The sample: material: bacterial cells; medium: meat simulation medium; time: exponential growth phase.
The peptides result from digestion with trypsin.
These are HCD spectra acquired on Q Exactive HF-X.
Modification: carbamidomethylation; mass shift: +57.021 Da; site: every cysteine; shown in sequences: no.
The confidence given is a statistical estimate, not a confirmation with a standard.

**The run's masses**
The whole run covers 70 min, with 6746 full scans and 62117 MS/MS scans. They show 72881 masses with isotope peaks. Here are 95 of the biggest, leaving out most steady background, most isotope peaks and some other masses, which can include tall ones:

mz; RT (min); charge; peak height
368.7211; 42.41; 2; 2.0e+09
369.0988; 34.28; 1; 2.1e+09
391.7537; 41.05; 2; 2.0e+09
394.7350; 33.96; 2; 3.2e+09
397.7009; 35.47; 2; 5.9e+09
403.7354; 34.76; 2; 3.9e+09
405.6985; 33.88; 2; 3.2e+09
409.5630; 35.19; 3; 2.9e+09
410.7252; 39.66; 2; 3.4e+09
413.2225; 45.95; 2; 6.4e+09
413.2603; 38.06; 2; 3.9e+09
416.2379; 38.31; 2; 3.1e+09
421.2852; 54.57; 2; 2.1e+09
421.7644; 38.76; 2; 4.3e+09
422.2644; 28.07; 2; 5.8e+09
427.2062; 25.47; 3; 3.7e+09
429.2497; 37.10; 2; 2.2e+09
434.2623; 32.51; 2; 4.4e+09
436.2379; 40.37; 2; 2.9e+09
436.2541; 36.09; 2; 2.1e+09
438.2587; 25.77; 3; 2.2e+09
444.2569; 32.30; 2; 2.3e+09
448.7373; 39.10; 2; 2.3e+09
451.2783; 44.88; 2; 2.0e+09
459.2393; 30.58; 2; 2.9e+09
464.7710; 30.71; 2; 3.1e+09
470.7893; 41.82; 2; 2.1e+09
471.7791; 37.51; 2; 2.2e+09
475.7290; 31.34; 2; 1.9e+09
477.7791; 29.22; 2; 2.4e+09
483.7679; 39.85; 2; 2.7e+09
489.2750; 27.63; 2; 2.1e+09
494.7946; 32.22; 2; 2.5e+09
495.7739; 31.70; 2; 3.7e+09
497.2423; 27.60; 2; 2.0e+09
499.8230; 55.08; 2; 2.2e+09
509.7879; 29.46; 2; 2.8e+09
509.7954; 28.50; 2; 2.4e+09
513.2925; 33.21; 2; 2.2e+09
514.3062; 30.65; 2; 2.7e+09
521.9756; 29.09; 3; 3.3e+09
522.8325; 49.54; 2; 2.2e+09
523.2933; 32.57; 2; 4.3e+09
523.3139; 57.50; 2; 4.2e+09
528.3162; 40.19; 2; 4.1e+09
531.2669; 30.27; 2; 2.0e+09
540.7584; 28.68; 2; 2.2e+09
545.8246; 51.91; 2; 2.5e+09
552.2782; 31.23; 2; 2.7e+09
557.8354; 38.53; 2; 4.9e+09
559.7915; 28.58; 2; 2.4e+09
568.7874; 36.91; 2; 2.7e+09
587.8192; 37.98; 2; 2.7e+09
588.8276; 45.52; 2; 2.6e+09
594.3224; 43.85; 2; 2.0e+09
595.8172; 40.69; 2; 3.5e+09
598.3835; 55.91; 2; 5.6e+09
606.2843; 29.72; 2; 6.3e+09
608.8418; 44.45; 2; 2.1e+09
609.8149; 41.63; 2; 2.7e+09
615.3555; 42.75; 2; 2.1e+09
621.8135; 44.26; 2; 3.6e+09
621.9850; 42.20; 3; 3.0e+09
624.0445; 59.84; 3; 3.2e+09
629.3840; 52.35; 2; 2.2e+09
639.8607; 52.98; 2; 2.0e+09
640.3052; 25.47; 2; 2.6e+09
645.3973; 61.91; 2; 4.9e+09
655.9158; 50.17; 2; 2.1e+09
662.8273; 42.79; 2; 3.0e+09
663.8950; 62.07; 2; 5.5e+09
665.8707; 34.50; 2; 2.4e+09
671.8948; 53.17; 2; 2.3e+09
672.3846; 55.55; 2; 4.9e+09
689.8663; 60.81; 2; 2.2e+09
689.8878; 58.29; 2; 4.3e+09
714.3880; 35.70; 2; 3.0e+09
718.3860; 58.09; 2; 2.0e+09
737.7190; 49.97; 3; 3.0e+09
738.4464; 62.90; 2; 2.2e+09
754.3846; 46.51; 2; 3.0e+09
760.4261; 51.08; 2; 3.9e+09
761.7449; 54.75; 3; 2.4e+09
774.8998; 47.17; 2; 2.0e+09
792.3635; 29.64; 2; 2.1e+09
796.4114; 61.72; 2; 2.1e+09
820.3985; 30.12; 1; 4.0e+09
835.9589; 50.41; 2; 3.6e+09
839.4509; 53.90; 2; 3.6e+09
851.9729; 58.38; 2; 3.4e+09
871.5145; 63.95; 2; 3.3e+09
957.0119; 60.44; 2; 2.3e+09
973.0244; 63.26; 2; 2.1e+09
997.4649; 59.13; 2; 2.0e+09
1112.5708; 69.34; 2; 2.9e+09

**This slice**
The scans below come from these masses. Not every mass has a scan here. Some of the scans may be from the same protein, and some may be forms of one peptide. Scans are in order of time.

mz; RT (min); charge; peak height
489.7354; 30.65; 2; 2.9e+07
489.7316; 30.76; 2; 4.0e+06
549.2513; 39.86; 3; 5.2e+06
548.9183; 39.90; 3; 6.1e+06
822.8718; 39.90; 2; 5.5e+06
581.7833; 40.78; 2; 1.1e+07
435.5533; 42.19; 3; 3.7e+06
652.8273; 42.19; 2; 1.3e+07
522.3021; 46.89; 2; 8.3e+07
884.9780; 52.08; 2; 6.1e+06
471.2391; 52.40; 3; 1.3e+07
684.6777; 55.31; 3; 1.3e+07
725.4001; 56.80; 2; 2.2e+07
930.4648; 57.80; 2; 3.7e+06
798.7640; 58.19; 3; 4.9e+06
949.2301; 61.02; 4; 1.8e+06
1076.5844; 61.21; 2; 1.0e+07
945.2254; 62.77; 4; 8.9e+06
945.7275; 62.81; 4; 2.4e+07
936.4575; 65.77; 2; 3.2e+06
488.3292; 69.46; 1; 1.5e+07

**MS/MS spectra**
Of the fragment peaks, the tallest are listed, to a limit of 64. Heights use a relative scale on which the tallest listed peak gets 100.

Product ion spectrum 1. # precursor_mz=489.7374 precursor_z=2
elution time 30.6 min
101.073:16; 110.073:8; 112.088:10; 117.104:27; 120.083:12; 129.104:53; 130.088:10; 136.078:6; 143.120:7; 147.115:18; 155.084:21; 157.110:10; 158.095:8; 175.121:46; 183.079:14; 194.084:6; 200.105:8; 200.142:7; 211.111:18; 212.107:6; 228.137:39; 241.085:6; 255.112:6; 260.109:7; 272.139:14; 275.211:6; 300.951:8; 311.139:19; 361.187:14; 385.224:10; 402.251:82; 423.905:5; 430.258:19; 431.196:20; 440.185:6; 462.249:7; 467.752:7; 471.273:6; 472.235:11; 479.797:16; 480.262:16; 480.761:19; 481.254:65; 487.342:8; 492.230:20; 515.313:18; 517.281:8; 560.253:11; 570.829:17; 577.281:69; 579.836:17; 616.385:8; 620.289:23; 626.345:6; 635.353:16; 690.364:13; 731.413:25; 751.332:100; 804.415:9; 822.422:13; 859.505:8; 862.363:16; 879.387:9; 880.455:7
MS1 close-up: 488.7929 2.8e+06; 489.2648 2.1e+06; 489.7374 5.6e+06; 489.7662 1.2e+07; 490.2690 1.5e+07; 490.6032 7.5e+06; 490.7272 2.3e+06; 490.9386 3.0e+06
What each peak is: y(1)+ +R 175.121, y(3)+ +GE 361.187, y(4)+ +M 492.230, y(5)+ +Q 620.289, y(6)+ +M 751.332, y(7)+ +Q 879.387, b(2)+ +VQ 228.137, y(1)-H2O+ 157.110, y(1)-NH3+ 158.095, y(7)-NH3+ 862.363, y(7)-H2O++ 431.196, b(2)-NH3+ 211.111, a(2)+ 200.142, imm Q 101.073, imm R-NH3 112.088
Proposed peptide: VQMQMGER
Reliability: secure
Source protein: bis(5'-nucleosyl)-tetraphosphatase (symmetrical) (CKN69_12215, A0A4R9CGK7)

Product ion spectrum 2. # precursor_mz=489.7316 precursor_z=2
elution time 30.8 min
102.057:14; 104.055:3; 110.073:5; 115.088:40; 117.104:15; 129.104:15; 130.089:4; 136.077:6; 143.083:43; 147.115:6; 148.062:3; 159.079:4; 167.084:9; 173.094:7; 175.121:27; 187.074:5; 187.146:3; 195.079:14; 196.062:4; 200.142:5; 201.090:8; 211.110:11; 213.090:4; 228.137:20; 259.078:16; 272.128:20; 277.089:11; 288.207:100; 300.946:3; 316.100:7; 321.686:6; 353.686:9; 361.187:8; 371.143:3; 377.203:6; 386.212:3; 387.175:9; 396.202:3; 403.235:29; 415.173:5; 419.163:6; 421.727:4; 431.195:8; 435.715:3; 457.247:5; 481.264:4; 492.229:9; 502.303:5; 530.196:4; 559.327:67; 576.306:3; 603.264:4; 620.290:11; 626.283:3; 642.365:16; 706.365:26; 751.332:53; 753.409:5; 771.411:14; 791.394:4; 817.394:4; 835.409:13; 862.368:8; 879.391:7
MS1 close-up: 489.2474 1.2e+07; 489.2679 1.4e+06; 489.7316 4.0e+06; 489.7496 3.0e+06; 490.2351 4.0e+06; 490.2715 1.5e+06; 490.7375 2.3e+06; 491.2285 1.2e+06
The same precursor as scan 1 and at about the same time. The peaks in common include that scan's b(2)+, y(1)+, y(3)+, y(4)+, y(5)+, y(6)+ and y(7)+.
What each peak is: y(1)+ +R 175.121, y(3)+ +GE 361.187, y(4)+ +M 492.229, y(5)+ +Q 620.290, y(6)+ +M 751.332, y(7)+ +Q 879.391, b(2)+ +VQ 228.137, y(5)-NH3+ 603.264, y(7)-NH3+ 862.368, y(7)-H2O++ 431.195, b(2)-NH3+ 211.110, a(2)+ 200.142, imm E 102.057, imm M 104.055
Proposed peptide: VQMQMGER
Reliability: probable
Source protein: bis(5'-nucleosyl)-tetraphosphatase (symmetrical) (CKN69_12215, A0A4R9CGK7)
Probably mixed in: AAEM(+15.99)GVDIR/2 at m/z 489.25, with b(2)+ 143.083, b(3)+ 272.128, y(2)+ 288.207, y(3)+ 403.235, b(4)+ 419.163, y(4)+ 502.303, y(5)+ 559.327, y(6)+ 706.365, y(7)+ 835.409

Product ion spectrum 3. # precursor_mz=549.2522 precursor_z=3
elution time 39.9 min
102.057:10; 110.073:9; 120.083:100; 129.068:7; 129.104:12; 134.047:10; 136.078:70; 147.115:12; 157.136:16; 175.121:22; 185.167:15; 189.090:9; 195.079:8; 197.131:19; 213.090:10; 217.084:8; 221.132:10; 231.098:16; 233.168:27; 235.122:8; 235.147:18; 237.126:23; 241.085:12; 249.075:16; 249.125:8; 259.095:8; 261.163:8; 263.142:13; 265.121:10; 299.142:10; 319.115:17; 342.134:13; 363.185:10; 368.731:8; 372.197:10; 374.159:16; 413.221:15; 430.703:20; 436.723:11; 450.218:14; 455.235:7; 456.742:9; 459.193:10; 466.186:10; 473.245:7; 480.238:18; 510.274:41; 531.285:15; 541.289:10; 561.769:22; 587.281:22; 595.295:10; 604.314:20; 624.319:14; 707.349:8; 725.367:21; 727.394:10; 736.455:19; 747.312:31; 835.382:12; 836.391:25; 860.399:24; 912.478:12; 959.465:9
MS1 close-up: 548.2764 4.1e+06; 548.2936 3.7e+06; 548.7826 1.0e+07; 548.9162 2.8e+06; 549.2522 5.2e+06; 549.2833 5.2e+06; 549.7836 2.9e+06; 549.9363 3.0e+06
What each peak is: y(1)+ +R 175.121, y(3)+ +GM 363.185, y(4)+ +S 450.218, y(5)+ +H 587.281, y(6)+ +C 747.312, y(6)++ 374.159, y(7)+ +I 860.399, y(7)++ 430.703, y(8)+ +V 959.465, y(8)++ 480.238, y(9)++ +Y 561.769, b(2)+ +EE 259.095, b(2)-H2O+ 241.085, b(3)-H2O+ 342.134, a(1)+ 102.057, a(2)+ 231.098, imm H 110.073, imm Y 136.078
Proposed peptide: EETYYVICHSGMR picked at isotope +1
Reliability: secure
Source protein: Rhodanese-like domain-containing protein (CKN69_03540, A0A5F0MGP4)

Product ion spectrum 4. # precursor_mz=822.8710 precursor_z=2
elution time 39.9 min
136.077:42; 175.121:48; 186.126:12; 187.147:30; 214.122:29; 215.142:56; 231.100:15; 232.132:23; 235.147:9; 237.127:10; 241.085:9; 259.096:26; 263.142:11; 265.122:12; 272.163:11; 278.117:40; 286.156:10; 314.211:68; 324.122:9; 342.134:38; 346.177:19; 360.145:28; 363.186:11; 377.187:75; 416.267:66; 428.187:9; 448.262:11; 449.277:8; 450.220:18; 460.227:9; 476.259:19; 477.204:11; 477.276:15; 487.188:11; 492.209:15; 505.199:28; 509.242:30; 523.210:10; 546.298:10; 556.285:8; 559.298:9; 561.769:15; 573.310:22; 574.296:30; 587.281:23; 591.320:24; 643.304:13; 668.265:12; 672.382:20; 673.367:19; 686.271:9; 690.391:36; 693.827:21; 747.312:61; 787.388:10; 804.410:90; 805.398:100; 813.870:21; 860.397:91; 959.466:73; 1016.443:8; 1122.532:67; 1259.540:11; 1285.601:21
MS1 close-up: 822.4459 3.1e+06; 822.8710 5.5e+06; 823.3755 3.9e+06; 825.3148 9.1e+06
What each peak is: y(1)+ +R 175.121, y(3)+ +GM 363.186, y(4)+ +S 450.220, y(5)+ +H 587.281, y(6)+ +C 747.312, y(7)+ +I 860.397, y(8)+ +V 959.466, y(9)+ +Y 1122.532, y(9)++ 561.769, y(10)+ +Y 1285.601, y(10)++ 643.304, y(11)++ +T 693.827, b(2)+ +EE 259.096, b(3)+ +T 360.145, b(4)+ +Y 523.210, b(5)+ +Y 686.271, b(2)-H2O+ 241.085, b(3)-H2O+ 342.134, b(4)-H2O+ 505.199, b(5)-H2O+ 668.265, a(2)+ 231.100, precursor-H2O++ 813.870, internal YV-CO 235.147, internal TY-CO 237.127, internal YV 263.142, internal TY 265.122, internal TYY 428.187, imm Y 136.077
Proposed peptide: EETYYVICHSGMR
Reliability: secure
Source protein: Rhodanese-like domain-containing protein (CKN69_03540, A0A5F0MGP4)

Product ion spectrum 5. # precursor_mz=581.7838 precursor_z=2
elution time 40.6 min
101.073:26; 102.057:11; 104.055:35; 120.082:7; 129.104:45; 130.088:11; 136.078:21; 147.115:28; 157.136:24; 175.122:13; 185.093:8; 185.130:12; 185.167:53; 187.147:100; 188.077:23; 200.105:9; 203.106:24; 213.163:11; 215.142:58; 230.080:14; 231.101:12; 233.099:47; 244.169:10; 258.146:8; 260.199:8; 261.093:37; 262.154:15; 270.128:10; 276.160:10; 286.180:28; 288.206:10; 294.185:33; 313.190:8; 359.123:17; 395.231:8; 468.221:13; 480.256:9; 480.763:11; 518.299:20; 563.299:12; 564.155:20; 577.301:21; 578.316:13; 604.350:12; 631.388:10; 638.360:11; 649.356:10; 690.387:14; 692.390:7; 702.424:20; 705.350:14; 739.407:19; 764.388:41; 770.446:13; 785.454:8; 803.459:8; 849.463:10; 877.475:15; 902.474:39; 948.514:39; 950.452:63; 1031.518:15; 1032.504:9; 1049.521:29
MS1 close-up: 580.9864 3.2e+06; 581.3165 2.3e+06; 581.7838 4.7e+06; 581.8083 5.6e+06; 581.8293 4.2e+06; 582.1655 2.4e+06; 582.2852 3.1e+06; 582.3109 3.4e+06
What each peak is: y(1)+ +K 147.115, y(2)+ +L 260.199, y(5)+ +TNY 638.360, y(6)+ +T 739.407, y(7)+ +Y 902.474, y(8)+ +E 1031.518, b(2)+ +ME 261.093, y(1)-H2O+ 129.104, y(1)-NH3+ 130.088, a(2)+ 233.099, imm E 102.057, imm M 104.055, imm Y 136.078
Proposed peptide: MEYTTNYLK
Reliability: secure
Source protein: bis(5'-nucleosyl)-tetraphosphatase (symmetrical) (CKN69_12215, A0A4R9CGK7)

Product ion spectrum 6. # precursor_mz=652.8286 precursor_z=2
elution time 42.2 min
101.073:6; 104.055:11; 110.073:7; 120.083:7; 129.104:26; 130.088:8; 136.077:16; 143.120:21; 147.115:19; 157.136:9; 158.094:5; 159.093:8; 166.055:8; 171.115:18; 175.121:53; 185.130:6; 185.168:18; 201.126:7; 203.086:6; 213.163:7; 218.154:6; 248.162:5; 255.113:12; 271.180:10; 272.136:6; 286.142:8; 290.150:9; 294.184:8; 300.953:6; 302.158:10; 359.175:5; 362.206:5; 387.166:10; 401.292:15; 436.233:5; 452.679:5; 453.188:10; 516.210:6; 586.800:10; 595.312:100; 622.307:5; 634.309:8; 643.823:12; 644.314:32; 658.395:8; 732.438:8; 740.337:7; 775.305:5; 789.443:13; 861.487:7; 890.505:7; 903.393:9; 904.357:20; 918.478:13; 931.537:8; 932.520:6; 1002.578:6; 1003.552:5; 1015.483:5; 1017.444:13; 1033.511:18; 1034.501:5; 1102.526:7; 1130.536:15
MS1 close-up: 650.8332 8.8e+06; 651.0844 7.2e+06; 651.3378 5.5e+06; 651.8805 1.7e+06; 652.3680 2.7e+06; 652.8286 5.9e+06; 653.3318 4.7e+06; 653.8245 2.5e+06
What each peak is: y(1)+ +R 175.121, y(3)+ +LI 401.292, y(5)+ +QE 658.395, y(6)+ +M 789.443, y(7)+ +E 918.478, y(8)+ +D 1033.511, y(9)++ +R 595.312, b(2)+ +DR 272.136, b(3)+ +D 387.166, b(4)+ +E 516.210, b(6)+ +MQ 775.305, b(7)+ +E 904.357, b(7)++ 452.679, b(8)+ +L 1017.444, b(9)+ +I 1130.536, y(1)-NH3+ 158.094, y(2)-NH3+ 271.180, y(8)-H2O+ 1015.483, y(9)-NH3++ 586.800, b(2)-NH3+ 255.113, a(3)+ 359.175, a(9)+ 1102.526, precursor-H2O++ 643.823, precursor-NH3++ 644.314, imm Q 101.073, imm M 104.055
Proposed peptide: DRDEMQELIR
Reliability: secure
Source protein: bis(5'-nucleosyl)-tetraphosphatase (symmetrical) (CKN69_12215, A0A4R9CGK7)

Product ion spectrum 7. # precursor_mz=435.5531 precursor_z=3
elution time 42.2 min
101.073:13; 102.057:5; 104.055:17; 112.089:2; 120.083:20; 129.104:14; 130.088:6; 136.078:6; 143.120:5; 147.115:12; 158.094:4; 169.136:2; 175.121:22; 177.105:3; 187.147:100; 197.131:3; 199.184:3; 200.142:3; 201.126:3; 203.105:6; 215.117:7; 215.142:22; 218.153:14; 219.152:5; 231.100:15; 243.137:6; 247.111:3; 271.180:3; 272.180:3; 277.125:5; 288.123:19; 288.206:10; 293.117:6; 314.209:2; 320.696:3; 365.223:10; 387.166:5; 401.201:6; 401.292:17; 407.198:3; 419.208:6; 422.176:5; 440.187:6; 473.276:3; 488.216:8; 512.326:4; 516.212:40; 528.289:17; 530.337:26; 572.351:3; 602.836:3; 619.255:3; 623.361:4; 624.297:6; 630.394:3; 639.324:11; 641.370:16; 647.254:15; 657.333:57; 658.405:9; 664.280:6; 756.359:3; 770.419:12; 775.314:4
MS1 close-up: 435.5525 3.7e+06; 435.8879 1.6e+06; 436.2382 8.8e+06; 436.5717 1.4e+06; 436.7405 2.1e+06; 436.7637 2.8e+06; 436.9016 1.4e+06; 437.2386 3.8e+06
Same neutral mass as scan 6, at another charge and at about the same time. The peaks in common include scan 6's b(3)+, b(4)+, b(6)+, y(1)+ and y(3)+.
What each peak is: y(1)+ +R 175.121, y(2)+ +I 288.206, y(3)+ +L 401.292, y(4)+ +E 530.337, b(3)+ +DRD 387.166, b(4)+ +E 516.212, b(5)+ +M 647.254, b(6)+ +Q 775.314, y(1)-NH3+ 158.094, y(2)-NH3+ 271.180, y(4)-H2O+ 512.326, y(5)-NH3+ 641.370, y(5)-H2O++ 320.696, a(4)+ 488.216, a(5)+ 619.255, imm Q 101.073, imm E 102.057, imm M 104.055, imm R-NH3 112.089
Proposed peptide: DRDEMQELIR
Reliability: secure
Source protein: bis(5'-nucleosyl)-tetraphosphatase (symmetrical) (CKN69_12215, A0A4R9CGK7)
Probably mixed in: TLEYFAK/2 at m/z 436.24, with y(1)+ 147.115, b(2)+ 215.142, y(2)+ 218.153, y(3)+ 365.223, y(4)+ 528.289, y(5)+ 657.333, y(6)+ 770.419

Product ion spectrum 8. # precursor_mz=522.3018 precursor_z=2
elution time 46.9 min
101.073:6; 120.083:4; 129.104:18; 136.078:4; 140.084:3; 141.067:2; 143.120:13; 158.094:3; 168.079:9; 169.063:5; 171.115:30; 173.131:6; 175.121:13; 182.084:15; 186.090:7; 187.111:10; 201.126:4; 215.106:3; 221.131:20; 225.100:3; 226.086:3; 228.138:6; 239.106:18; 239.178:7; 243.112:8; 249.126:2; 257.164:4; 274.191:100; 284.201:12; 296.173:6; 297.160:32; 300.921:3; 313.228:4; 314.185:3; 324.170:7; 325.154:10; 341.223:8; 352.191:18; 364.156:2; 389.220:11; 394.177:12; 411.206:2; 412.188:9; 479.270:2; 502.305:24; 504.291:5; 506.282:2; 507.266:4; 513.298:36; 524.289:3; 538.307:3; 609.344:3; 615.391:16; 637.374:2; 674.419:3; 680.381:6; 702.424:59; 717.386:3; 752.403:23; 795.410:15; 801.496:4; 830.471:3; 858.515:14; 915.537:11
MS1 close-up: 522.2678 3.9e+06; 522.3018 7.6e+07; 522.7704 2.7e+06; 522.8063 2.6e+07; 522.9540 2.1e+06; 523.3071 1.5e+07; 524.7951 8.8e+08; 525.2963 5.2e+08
What each peak is: y(1)+ +R 175.121, y(2)+ +V 274.191, y(3)+ +D 389.220, y(4)+ +L 502.305, y(5)+ +I 615.391, y(6)+ +S 702.424, y(7)+ +V 801.496, y(8)+ +G 858.515, y(9)+ +G 915.537, b(2)+ +QG 186.090, b(3)+ +G 243.112, y(2)-NH3+ 257.164, b(2)-H2O+ 168.079, b(2)-NH3+ 169.063, b(3)-H2O+ 225.100, b(3)-NH3+ 226.086, b(4)-H2O+ 324.170, b(4)-NH3+ 325.154, b(5)-H2O+ 411.206, b(5)-NH3+ 412.188, b(6)-H2O+ 524.289, b(7)-H2O+ 637.374, b(8)-H2O+ 752.403, a(1)+ 101.073, a(2)+ 158.094, precursor-H2O++ 513.298, internal SI-CO 173.131, internal VS 187.111, internal SI 201.126, internal DV 215.106
Proposed peptide: QGGVSILDVR
Reliability: secure
Source protein: Rhodanese-like domain-containing protein (CKN69_03540, A0A5F0MGP4)
Probably mixed in: TFDAASYLR/2 at m/z 522.27, with b(2)+ 249.126, b(3)+ 364.156, y(4)+ 538.307, y(5)+ 609.344, y(6)+ 680.381, y(7)+ 795.410

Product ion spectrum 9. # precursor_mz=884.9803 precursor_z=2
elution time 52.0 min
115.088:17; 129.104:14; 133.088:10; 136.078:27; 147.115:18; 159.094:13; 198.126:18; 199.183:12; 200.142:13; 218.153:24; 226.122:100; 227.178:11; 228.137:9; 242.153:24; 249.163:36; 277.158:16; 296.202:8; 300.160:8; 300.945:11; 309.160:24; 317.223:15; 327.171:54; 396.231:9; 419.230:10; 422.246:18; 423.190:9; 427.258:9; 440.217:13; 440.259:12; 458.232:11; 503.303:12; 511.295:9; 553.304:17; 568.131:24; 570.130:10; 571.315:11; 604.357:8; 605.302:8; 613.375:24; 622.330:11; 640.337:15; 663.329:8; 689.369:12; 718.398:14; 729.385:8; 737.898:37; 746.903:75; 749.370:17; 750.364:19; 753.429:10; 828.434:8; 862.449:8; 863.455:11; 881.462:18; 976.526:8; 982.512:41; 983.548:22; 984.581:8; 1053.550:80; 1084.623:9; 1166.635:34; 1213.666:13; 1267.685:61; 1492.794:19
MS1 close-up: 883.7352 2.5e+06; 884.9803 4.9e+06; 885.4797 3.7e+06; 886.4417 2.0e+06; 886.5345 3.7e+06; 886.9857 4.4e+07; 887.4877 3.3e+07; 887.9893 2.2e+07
What each peak is: y(1)+ +K 147.115, y(2)+ +A 218.153, y(3)+ +V 317.223, y(4)+ +W 503.303, y(5)+ +T 604.357, y(6)+ +N 718.398, y(7)+ +Y 881.462, y(8)+ +T 982.512, y(9)+ +A 1053.550, y(10)+ +I 1166.635, y(11)+ +T 1267.685, y(13)+ +PQ 1492.794, y(13)++ 746.903, y(14)++ +Y 828.434, b(2)+ +IY 277.158, y(1)-H2O+ 129.104, y(2)-H2O+ 200.142, y(7)-H2O+ 863.455, y(12)-H2O++ 689.369, y(13)-H2O++ 737.898, a(2)+ 249.163, internal PQ-CO 198.126, internal PQ 226.122, internal PQT-H2O 309.160, internal PQT 327.171, internal PQTI 440.259, internal PQTIA 511.295, imm Y 136.078, imm W 159.094
Proposed peptide: IYPQTIATYNTWVAK
Reliability: secure
Source protein: bis(5'-nucleosyl)-tetraphosphatase (symmetrical) (CKN69_12215, A0A4R9CGK7)

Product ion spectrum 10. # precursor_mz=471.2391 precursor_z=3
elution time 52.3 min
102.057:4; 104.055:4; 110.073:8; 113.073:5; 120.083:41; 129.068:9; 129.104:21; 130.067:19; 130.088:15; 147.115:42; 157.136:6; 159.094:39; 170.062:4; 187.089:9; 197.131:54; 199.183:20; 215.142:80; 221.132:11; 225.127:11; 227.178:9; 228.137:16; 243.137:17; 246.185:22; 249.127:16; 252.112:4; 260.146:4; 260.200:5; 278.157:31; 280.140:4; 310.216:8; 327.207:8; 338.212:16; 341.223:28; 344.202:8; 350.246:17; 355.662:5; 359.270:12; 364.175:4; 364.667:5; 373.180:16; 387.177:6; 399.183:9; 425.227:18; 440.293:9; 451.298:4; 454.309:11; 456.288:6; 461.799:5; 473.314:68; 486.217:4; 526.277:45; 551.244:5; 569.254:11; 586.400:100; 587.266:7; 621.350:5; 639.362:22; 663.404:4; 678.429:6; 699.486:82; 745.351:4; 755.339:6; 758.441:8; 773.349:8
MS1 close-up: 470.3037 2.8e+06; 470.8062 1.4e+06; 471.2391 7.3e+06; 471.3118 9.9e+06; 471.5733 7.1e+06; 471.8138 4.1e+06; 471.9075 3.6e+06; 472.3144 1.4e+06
What each peak is: y(1)+ +K 147.115, y(2)+ +M 278.157, y(3)+ +F 425.227, y(4)+ +T 526.277, y(5)+ +L 639.362, b(3)+ +FNH 399.183, b(4)+ +S 486.217, b(5)+ +T 587.266, b(6)+ +W 773.349, b(6)++ 387.177, y(1)-H2O+ 129.104, y(1)-NH3+ 130.088, y(2)-H2O+ 260.146, y(5)-H2O+ 621.350, b(5)-H2O+ 569.254, b(6)-H2O+ 755.339, a(6)+ 745.351, imm M 104.055, imm H 110.073, imm F 120.083, imm W 159.094
Proposed peptide: FNHSTWLTFMK
Reliability: secure
Source protein: Type III restriction-modification system methylation subunit (mod, A0A1Z5AXG4)

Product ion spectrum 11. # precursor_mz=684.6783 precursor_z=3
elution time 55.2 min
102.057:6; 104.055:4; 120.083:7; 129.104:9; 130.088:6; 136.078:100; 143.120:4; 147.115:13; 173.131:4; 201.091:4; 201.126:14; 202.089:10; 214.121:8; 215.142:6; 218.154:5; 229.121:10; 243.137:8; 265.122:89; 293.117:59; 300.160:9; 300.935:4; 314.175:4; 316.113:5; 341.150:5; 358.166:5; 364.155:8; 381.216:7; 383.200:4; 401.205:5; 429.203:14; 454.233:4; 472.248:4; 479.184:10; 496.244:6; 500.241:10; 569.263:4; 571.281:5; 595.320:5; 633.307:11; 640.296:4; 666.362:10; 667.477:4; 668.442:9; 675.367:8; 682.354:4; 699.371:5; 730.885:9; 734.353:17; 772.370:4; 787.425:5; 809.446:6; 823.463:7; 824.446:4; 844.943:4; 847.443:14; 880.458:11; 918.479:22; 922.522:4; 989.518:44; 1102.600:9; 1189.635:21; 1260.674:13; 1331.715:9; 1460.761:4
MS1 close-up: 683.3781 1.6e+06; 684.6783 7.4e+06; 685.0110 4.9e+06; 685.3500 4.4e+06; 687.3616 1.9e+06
What each peak is: y(1)+ +K 147.115, y(2)+ +A 218.154, y(3)+ +Y 381.216, y(4)+ +D 496.244, y(5)+ +H 633.307, y(6)+ +T 734.353, y(7)+ +L 847.443, y(8)+ +A 918.479, y(9)+ +A 989.518, y(10)+ +I 1102.600, y(11)+ +S 1189.635, y(11)++ 595.320, y(12)+ +A 1260.674, y(13)+ +A 1331.715, y(13)++ 666.362, y(14)+ +E 1460.761, y(14)++ 730.885, y(15)++ +I 787.425, y(16)++ +D 844.943, y(17)++ +A 880.458, b(2)+ +YE 293.117, b(3)+ +A 364.155, b(4)+ +D 479.184, y(1)-H2O+ 129.104, y(1)-NH3+ 130.088, y(2)-NH3+ 201.126, a(2)+ 265.122, internal EA 201.091, internal LT 215.142, internal DI 229.121, internal IE 243.137, internal ADI 300.160, internal IEA 314.175, internal DIE 358.166, internal EADI 429.203, imm E 102.057, imm Y 136.078
Proposed peptide: YEADIEAASIAALTHDYAK
Reliability: secure
Source protein: bis(5'-nucleosyl)-tetraphosphatase (symmetrical) (CKN69_12215, A0A4R9CGK7)

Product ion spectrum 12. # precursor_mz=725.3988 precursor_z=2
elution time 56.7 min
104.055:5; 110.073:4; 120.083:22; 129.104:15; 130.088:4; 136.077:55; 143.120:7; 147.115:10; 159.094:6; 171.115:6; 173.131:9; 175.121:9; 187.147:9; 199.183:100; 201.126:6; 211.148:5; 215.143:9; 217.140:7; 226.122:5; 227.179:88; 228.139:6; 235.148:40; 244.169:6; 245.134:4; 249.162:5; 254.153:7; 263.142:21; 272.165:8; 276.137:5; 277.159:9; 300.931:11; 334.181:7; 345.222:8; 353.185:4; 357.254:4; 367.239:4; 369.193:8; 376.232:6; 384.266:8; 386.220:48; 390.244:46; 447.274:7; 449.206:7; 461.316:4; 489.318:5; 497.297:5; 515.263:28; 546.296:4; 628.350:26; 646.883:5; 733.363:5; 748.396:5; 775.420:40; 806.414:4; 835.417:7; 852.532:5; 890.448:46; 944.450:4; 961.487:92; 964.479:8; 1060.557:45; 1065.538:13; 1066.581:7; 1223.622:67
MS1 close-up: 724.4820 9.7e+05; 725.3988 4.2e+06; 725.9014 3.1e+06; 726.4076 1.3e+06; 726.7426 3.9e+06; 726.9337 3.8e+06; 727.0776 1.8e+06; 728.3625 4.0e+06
What each peak is: y(1)+ +R 175.121, y(3)+ +PN 386.220, y(4)+ +E 515.263, y(5)+ +I 628.350, y(6)+ +F 775.420, y(7)+ +D 890.448, y(8)+ +A 961.487, y(9)+ +V 1060.557, y(10)+ +Y 1223.622, b(2)+ +II 227.179, b(3)+ +Y 390.244, b(4)+ +V 489.318, y(3)-NH3+ 369.193, a(2)+ 199.183, a(4)+ 461.316, internal VA-CO 143.120, internal VA 171.115, internal YV-CO 235.148, internal IY-CO 249.162, internal YV 263.142, internal IY 277.159, internal YVA 334.181, internal YVAD 449.206, imm F 120.083, imm Y 136.077
Proposed peptide: IIYVADFIEPNR
Reliability: secure
Source protein: bis(5'-nucleosyl)-tetraphosphatase (symmetrical) (CKN69_12215, A0A4R9CGK7)

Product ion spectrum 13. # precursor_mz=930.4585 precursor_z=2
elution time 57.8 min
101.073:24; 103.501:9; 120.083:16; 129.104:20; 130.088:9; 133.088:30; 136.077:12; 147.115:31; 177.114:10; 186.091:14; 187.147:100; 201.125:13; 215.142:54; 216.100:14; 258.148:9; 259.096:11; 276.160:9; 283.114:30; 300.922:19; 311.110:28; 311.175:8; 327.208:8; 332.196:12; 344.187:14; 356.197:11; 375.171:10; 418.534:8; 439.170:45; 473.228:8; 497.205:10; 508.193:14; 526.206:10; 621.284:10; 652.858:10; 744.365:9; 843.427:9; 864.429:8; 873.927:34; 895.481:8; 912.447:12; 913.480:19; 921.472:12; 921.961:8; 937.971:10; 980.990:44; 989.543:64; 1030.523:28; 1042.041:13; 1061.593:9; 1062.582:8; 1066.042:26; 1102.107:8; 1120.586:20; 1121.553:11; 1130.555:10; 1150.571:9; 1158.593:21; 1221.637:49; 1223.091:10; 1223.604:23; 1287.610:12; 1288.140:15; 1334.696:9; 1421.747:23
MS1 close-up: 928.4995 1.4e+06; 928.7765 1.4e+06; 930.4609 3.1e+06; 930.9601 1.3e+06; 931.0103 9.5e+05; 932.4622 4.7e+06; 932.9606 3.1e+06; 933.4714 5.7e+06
What each peak is: y(1)+ +K 147.115, y(8)+ 989.543, y(9)+ +M 1120.586, y(10)+ +T 1221.637, y(12)+ +SI 1421.747, b(2)+ +M(+15.99)Y 311.110, b(3)+ +Q 439.170, b(4)+ +S 526.206, y(1)-H2O+ 129.104, y(1)-NH3+ 130.088, b(3)-CH4SO+ 375.171, b(4)-H2O+ 508.193, b(5)-H2O+ 621.284, a(2)+ 283.114, precursor-NH3++ 921.961, internal PEFEQL 744.365, imm Q 101.073, imm F 120.083, imm Y 136.077
Proposed peptide: M(+15.99)YQSITMPEFEQLVK
Reliability: secure
Source protein: Rhodanese-like domain-containing protein (CKN69_03540, A0A5F0MGP4)

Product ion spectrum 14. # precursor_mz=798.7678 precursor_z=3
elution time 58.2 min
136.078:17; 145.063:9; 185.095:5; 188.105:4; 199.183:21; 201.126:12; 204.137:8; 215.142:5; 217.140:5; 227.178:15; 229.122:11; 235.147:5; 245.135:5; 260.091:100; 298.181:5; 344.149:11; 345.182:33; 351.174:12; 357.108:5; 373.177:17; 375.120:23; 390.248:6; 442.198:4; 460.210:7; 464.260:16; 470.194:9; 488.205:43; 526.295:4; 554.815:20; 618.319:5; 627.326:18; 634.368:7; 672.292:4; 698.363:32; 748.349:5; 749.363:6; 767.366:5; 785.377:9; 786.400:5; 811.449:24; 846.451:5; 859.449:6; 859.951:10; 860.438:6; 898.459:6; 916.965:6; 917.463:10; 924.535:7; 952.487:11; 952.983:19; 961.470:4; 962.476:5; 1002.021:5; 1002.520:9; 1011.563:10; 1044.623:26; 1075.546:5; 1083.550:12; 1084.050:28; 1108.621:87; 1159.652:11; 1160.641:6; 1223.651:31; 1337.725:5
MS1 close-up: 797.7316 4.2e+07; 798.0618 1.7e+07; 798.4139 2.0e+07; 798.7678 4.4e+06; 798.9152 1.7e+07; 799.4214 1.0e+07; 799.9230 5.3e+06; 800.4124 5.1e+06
What each peak is: y(3)++ +EAR 188.105, y(8)+ 846.451, y(9)+ +D 961.470, y(15)++ 859.449, y(16)++ +D 916.965, y(17)++ +A 952.487, y(18)++ +V 1002.021, y(19)++ +Y 1083.550, b(2)+ +II 227.178, b(3)+ +Y 390.248, a(2)+ 199.183, imm Y 136.078, y(15)++ M+1 859.951, y(16)++ M+1 917.463, y(17)++ M+1 952.983, y(9)+ M+1 962.476, y(18)++ M+1 1002.520, y(19)++ M+1 1084.050
Proposed peptide: IIYVADFIEPNRDFPGVAEAR picked at isotope +2
Reliability: probable
Source protein: bis(5'-nucleosyl)-tetraphosphatase (symmetrical) (CKN69_12215, A0A4R9CGK7)

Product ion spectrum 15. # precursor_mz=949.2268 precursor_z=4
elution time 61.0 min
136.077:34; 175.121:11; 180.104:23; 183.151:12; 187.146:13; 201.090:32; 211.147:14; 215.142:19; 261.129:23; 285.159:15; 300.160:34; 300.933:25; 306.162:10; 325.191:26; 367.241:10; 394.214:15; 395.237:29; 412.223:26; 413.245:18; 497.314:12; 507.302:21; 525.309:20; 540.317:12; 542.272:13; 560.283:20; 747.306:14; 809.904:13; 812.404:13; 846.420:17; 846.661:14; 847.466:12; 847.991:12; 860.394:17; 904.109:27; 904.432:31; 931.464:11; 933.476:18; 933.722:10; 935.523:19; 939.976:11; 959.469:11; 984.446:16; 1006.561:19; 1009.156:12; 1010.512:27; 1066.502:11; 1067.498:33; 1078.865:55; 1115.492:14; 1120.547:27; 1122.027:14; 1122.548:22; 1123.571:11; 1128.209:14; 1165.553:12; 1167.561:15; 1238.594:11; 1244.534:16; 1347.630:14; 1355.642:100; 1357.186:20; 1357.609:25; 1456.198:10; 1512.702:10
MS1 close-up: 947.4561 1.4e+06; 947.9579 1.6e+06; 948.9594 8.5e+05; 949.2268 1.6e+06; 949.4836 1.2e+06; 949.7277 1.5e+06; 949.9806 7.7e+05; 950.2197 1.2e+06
Relative to scan 4, this peptide measures about 2149.15 Da heavier. Shared peaks include that scan's y(1)+, y(6)+, y(7)+, y(8)+ and y(9)+.
What each peak is: y(1)+ +R 175.121, y(2)+ +M 306.162, y(6)+ 747.306, y(7)+ +I 860.394, y(8)+ +V 959.469, y(9)+ +Y 1122.548, y(18)++ 1122.027, y(22)++ 1355.642, y(22)+++ 904.109, y(25)++ +NSI 1512.702, y(27)+++ +PL 1078.865, y(29)+++ +LM(+15.99) 1165.553, b(2)+ +EA 201.090, b(3)+ +V 300.160, b(4)+ +L 413.245, b(5)+ +M(+15.99) 560.283, b(4)-H2O+ 395.237, b(5)-H2O+ 542.272, internal PLN 325.191, internal PLNS 412.223, internal PLNSI 525.309, imm Y 136.077
Proposed peptide: EAVLM(+15.99)PLNSIPEQLDQLNKEETYYVICHSGMR
Reliability: probable
Source protein: Rhodanese-like domain-containing protein (CKN69_03540, A0A5F0MGP4)

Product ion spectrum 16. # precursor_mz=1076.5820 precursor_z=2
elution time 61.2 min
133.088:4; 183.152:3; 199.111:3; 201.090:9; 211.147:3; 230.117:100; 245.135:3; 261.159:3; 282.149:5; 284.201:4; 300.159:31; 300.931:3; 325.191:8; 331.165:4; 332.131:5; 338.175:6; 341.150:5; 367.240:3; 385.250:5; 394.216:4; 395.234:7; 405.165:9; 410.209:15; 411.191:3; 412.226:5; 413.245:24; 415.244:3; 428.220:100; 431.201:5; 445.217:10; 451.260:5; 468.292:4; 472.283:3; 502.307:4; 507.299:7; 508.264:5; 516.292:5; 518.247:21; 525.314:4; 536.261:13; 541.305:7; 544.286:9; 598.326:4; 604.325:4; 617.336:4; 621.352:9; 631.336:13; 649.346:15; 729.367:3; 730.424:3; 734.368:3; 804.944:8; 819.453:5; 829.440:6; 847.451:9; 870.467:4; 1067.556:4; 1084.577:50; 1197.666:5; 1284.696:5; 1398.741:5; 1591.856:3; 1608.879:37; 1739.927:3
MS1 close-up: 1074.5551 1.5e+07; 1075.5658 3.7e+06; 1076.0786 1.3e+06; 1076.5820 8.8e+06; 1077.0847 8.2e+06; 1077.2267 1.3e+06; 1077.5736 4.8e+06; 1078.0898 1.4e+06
Compared with scan 15, this peptide measures about 1641.73 Da lighter. The peaks in common include that scan's b(2)+, b(3)+ and b(4)+.
What each peak is: y(2)+ +NK 261.159, y(4)+ +QL 502.307, y(5)+ +D 617.336, y(6)+ +L 730.424, y(9)+ +PEQ 1084.577, y(10)+ +I 1197.666, y(11)+ +S 1284.696, y(12)+ +N 1398.741, y(14)+ +PL 1608.879, y(14)++ 804.944, y(15)+ +M 1739.927, y(15)++ 870.467, b(2)+ +EA 201.090, b(3)+ +V 300.159, b(4)+ +L 413.245, b(5)+ +M 544.286, y(9)-NH3+ 1067.556, y(14)-NH3+ 1591.856, b(3)-H2O+ 282.149, b(4)-H2O+ 395.234, a(4)+ 385.250, a(5)+ 516.292, internal AVL 284.201, internal PLN 325.191, internal PLNS 412.226, internal AVLM 415.244, internal PLNSI 525.314
Proposed peptide: EAVLMPLNSIPEQLDQLNK
Reliability: secure
Source protein: Rhodanese-like domain-containing protein (CKN69_03540, A0A5F0MGP4)

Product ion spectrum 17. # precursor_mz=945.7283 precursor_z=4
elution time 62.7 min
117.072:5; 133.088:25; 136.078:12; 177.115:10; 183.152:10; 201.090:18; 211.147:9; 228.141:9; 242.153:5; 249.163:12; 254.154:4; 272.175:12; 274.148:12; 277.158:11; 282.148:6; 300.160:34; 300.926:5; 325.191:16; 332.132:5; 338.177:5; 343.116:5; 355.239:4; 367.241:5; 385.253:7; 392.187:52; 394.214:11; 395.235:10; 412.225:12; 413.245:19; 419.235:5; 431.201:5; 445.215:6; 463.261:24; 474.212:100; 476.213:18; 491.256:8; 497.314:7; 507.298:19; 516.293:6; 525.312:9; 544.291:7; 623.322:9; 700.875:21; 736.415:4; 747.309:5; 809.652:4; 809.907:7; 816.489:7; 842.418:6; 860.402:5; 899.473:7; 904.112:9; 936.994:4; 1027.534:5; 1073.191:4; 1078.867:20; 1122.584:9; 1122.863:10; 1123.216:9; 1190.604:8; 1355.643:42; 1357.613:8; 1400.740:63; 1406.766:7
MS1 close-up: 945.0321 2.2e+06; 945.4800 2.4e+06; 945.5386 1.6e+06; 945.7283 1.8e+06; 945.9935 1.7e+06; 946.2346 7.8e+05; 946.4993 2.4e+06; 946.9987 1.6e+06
What each peak is: y(6)+ 747.309, y(7)+ +I 860.402, y(22)++ 1355.643, y(22)+++ 904.112, y(27)+++ 1078.867, b(2)+ +EA 201.090, b(3)+ +V 300.160, b(4)+ +L 413.245, b(5)+ +M 544.291, b(3)-H2O+ 282.148, b(4)-H2O+ 395.235, b(6)-H2O+ 623.322, b(7)-H2O+ 736.415, a(5)+ 516.293, internal PLN 325.191, internal PLNS 412.225, internal PLNSI 525.312, imm Y 136.078
Proposed peptide: EAVLMPLNSIPEQLDQLNKEETYYVICHSGMR picked at isotope +2
Reliability: uncertain
Source protein: Rhodanese-like domain-containing protein (CKN69_03540, A0A5F0MGP4), if the peptide is right

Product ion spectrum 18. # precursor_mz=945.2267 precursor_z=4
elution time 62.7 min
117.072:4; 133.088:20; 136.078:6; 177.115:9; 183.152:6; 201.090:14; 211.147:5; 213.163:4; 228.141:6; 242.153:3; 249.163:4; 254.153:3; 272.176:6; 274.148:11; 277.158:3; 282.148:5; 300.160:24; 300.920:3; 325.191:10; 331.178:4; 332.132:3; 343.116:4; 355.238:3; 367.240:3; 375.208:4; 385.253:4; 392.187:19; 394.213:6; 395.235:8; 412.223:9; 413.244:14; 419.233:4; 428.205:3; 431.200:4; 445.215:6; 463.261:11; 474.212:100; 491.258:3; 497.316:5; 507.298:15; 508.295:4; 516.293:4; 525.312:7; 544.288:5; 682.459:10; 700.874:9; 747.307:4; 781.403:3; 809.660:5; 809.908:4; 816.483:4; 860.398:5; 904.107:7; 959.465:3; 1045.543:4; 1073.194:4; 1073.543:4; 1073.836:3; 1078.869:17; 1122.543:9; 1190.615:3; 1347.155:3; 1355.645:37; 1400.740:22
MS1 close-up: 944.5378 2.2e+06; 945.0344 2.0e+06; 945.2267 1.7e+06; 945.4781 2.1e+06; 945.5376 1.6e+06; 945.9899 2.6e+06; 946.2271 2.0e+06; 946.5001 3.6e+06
Against scan 15, this peptide measures about 16.00 Da lighter. Recurring here: scan 15's b(3)+, b(4)+, y(6)+, y(7)+, y(8)+, y(22)++, y(22)+++ and y(27)+++. Shifted by that mass: that scan's b(5)+ to 544.288.
What each peak is: y(6)+ 747.307, y(7)+ +I 860.398, y(8)+ +V 959.465, y(22)++ 1355.645, y(22)+++ 904.107, y(27)+++ 1078.869, y(28)+++ +M 1122.543, b(2)+ +EA 201.090, b(3)+ +V 300.160, b(4)+ +L 413.244, b(5)+ +M 544.288, y(22)-NH3++ 1347.155, b(3)-H2O+ 282.148, b(4)-H2O+ 395.235, a(5)+ 516.293, internal PLN 325.191, internal PLNS 412.223, internal PLNSI 525.312, imm Y 136.078
Proposed peptide: EAVLMPLNSIPEQLDQLNKEETYYVICHSGMR
Reliability: probable
Source protein: Rhodanese-like domain-containing protein (CKN69_03540, A0A5F0MGP4)

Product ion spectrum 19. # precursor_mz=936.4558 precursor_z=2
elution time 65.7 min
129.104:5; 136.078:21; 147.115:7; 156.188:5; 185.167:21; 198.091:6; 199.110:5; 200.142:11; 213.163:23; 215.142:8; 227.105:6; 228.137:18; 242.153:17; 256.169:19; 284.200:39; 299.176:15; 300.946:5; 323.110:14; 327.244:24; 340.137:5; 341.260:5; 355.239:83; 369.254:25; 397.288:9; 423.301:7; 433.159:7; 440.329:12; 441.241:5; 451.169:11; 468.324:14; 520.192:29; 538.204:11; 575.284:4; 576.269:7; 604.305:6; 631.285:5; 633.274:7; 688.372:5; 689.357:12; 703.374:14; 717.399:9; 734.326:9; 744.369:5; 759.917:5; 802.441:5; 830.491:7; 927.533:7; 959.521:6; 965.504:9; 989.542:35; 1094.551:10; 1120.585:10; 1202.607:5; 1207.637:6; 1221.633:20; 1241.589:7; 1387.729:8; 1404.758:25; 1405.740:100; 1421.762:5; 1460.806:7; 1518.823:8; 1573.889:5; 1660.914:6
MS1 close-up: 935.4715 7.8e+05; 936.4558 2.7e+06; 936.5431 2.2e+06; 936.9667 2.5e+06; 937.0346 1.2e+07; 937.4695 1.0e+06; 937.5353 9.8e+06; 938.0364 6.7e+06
Relative to scan 13, the neutral mass is about 11.99 Da heavier. Recurring here: scan 13's y(1)+, y(8)+, y(9)+, y(10)+ and y(12)+. Moved by the same mass: scan 13's b(2)+ to 323.110, b(3)+ to 451.169, b(4)+ to 538.204.
What each peak is: y(1)+ +K 147.115, y(8)+ 989.542, y(9)+ +M 1120.585, y(10)+ +T 1221.633, y(12)+ +SI 1421.762, b(2)+ +(+27.99)-MY 323.110, b(3)+ +Q 451.169, b(4)+ +S 538.204, y(1)-H2O+ 129.104, y(3)-H2O+ 341.260, b(3)-H2O+ 433.159, b(4)-H2O+ 520.192, b(5)-H2O+ 633.274, b(6)-H2O+ 734.326, internal PEFEQL 744.369, imm Y 136.078
Proposed peptide: (+27.99)-MYQSITMPEFEQLVK
Reliability: favoured
Source protein: Rhodanese-like domain-containing protein (CKN69_03540, A0A5F0MGP4), if the peptide is right

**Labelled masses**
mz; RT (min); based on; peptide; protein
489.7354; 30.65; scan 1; VQMQMGER; bis(5'-nucleosyl)-tetraphosphatase (symmetrical) (A0A4R9CGK7)
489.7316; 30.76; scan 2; VQMQMGER; bis(5'-nucleosyl)-tetraphosphatase (symmetrical) (A0A4R9CGK7)
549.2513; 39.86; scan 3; EETYYVICHSGMR picked at isotope +1; Rhodanese-like domain-containing protein (A0A5F0MGP4)
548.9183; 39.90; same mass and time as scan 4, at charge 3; EETYYVICHSGMR; Rhodanese-like domain-containing protein (A0A5F0MGP4)
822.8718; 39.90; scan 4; EETYYVICHSGMR; Rhodanese-like domain-containing protein (A0A5F0MGP4)
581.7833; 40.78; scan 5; MEYTTNYLK; bis(5'-nucleosyl)-tetraphosphatase (symmetrical) (A0A4R9CGK7)
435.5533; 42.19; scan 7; DRDEMQELIR; bis(5'-nucleosyl)-tetraphosphatase (symmetrical) (A0A4R9CGK7)
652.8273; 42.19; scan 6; DRDEMQELIR; bis(5'-nucleosyl)-tetraphosphatase (symmetrical) (A0A4R9CGK7)
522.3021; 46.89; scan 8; QGGVSILDVR; Rhodanese-like domain-containing protein (A0A5F0MGP4)
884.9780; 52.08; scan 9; IYPQTIATYNTWVAK; bis(5'-nucleosyl)-tetraphosphatase (symmetrical) (A0A4R9CGK7)
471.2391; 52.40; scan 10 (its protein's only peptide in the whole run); FNHSTWLTFMK; mod (rests on one peptide)
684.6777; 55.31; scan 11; YEADIEAASIAALTHDYAK; bis(5'-nucleosyl)-tetraphosphatase (symmetrical) (A0A4R9CGK7)
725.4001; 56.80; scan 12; IIYVADFIEPNR; bis(5'-nucleosyl)-tetraphosphatase (symmetrical) (A0A4R9CGK7)
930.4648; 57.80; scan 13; M(+15.99)YQSITMPEFEQLVK; Rhodanese-like domain-containing protein (A0A5F0MGP4)
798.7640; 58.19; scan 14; IIYVADFIEPNRDFPGVAEAR picked at isotope +2; bis(5'-nucleosyl)-tetraphosphatase (symmetrical) (A0A4R9CGK7)
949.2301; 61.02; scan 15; EAVLM(+15.99)PLNSIPEQLDQLNKEETYYVICHSGMR; Rhodanese-like domain-containing protein (A0A5F0MGP4)
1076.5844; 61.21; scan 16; EAVLMPLNSIPEQLDQLNK; Rhodanese-like domain-containing protein (A0A5F0MGP4)
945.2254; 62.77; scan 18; EAVLMPLNSIPEQLDQLNKEETYYVICHSGMR; Rhodanese-like domain-containing protein (A0A5F0MGP4)
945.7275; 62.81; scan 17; EAVLMPLNSIPEQLDQLNKEETYYVICHSGMR picked at isotope +2 (uncertain); Rhodanese-like domain-containing protein (A0A5F0MGP4), if the peptide is right
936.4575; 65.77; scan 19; (+27.99)-MYQSITMPEFEQLVK (uncertain); Rhodanese-like domain-containing protein (A0A5F0MGP4), if the peptide is right
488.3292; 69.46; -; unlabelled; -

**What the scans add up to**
- Scans 1, 2, 5, 6, 7, 9, 11, 12 and 14: 7 peptides of bis(5'-nucleosyl)-tetraphosphatase (symmetrical) (CKN69_12215, A0A4R9CGK7). These scans cover residues 1-9, 19-26, 45-63, 66-75, 131-151 and 180-194 of its 195 residues.
- Scans 3, 4, 8, 13, 15, 16 and 18: 5 peptides of Rhodanese-like domain-containing protein (CKN69_03540, A0A5F0MGP4). These scans cover residues 1-25 and 37-68 of its 101 residues. Scans 17 and 19 may belong here too.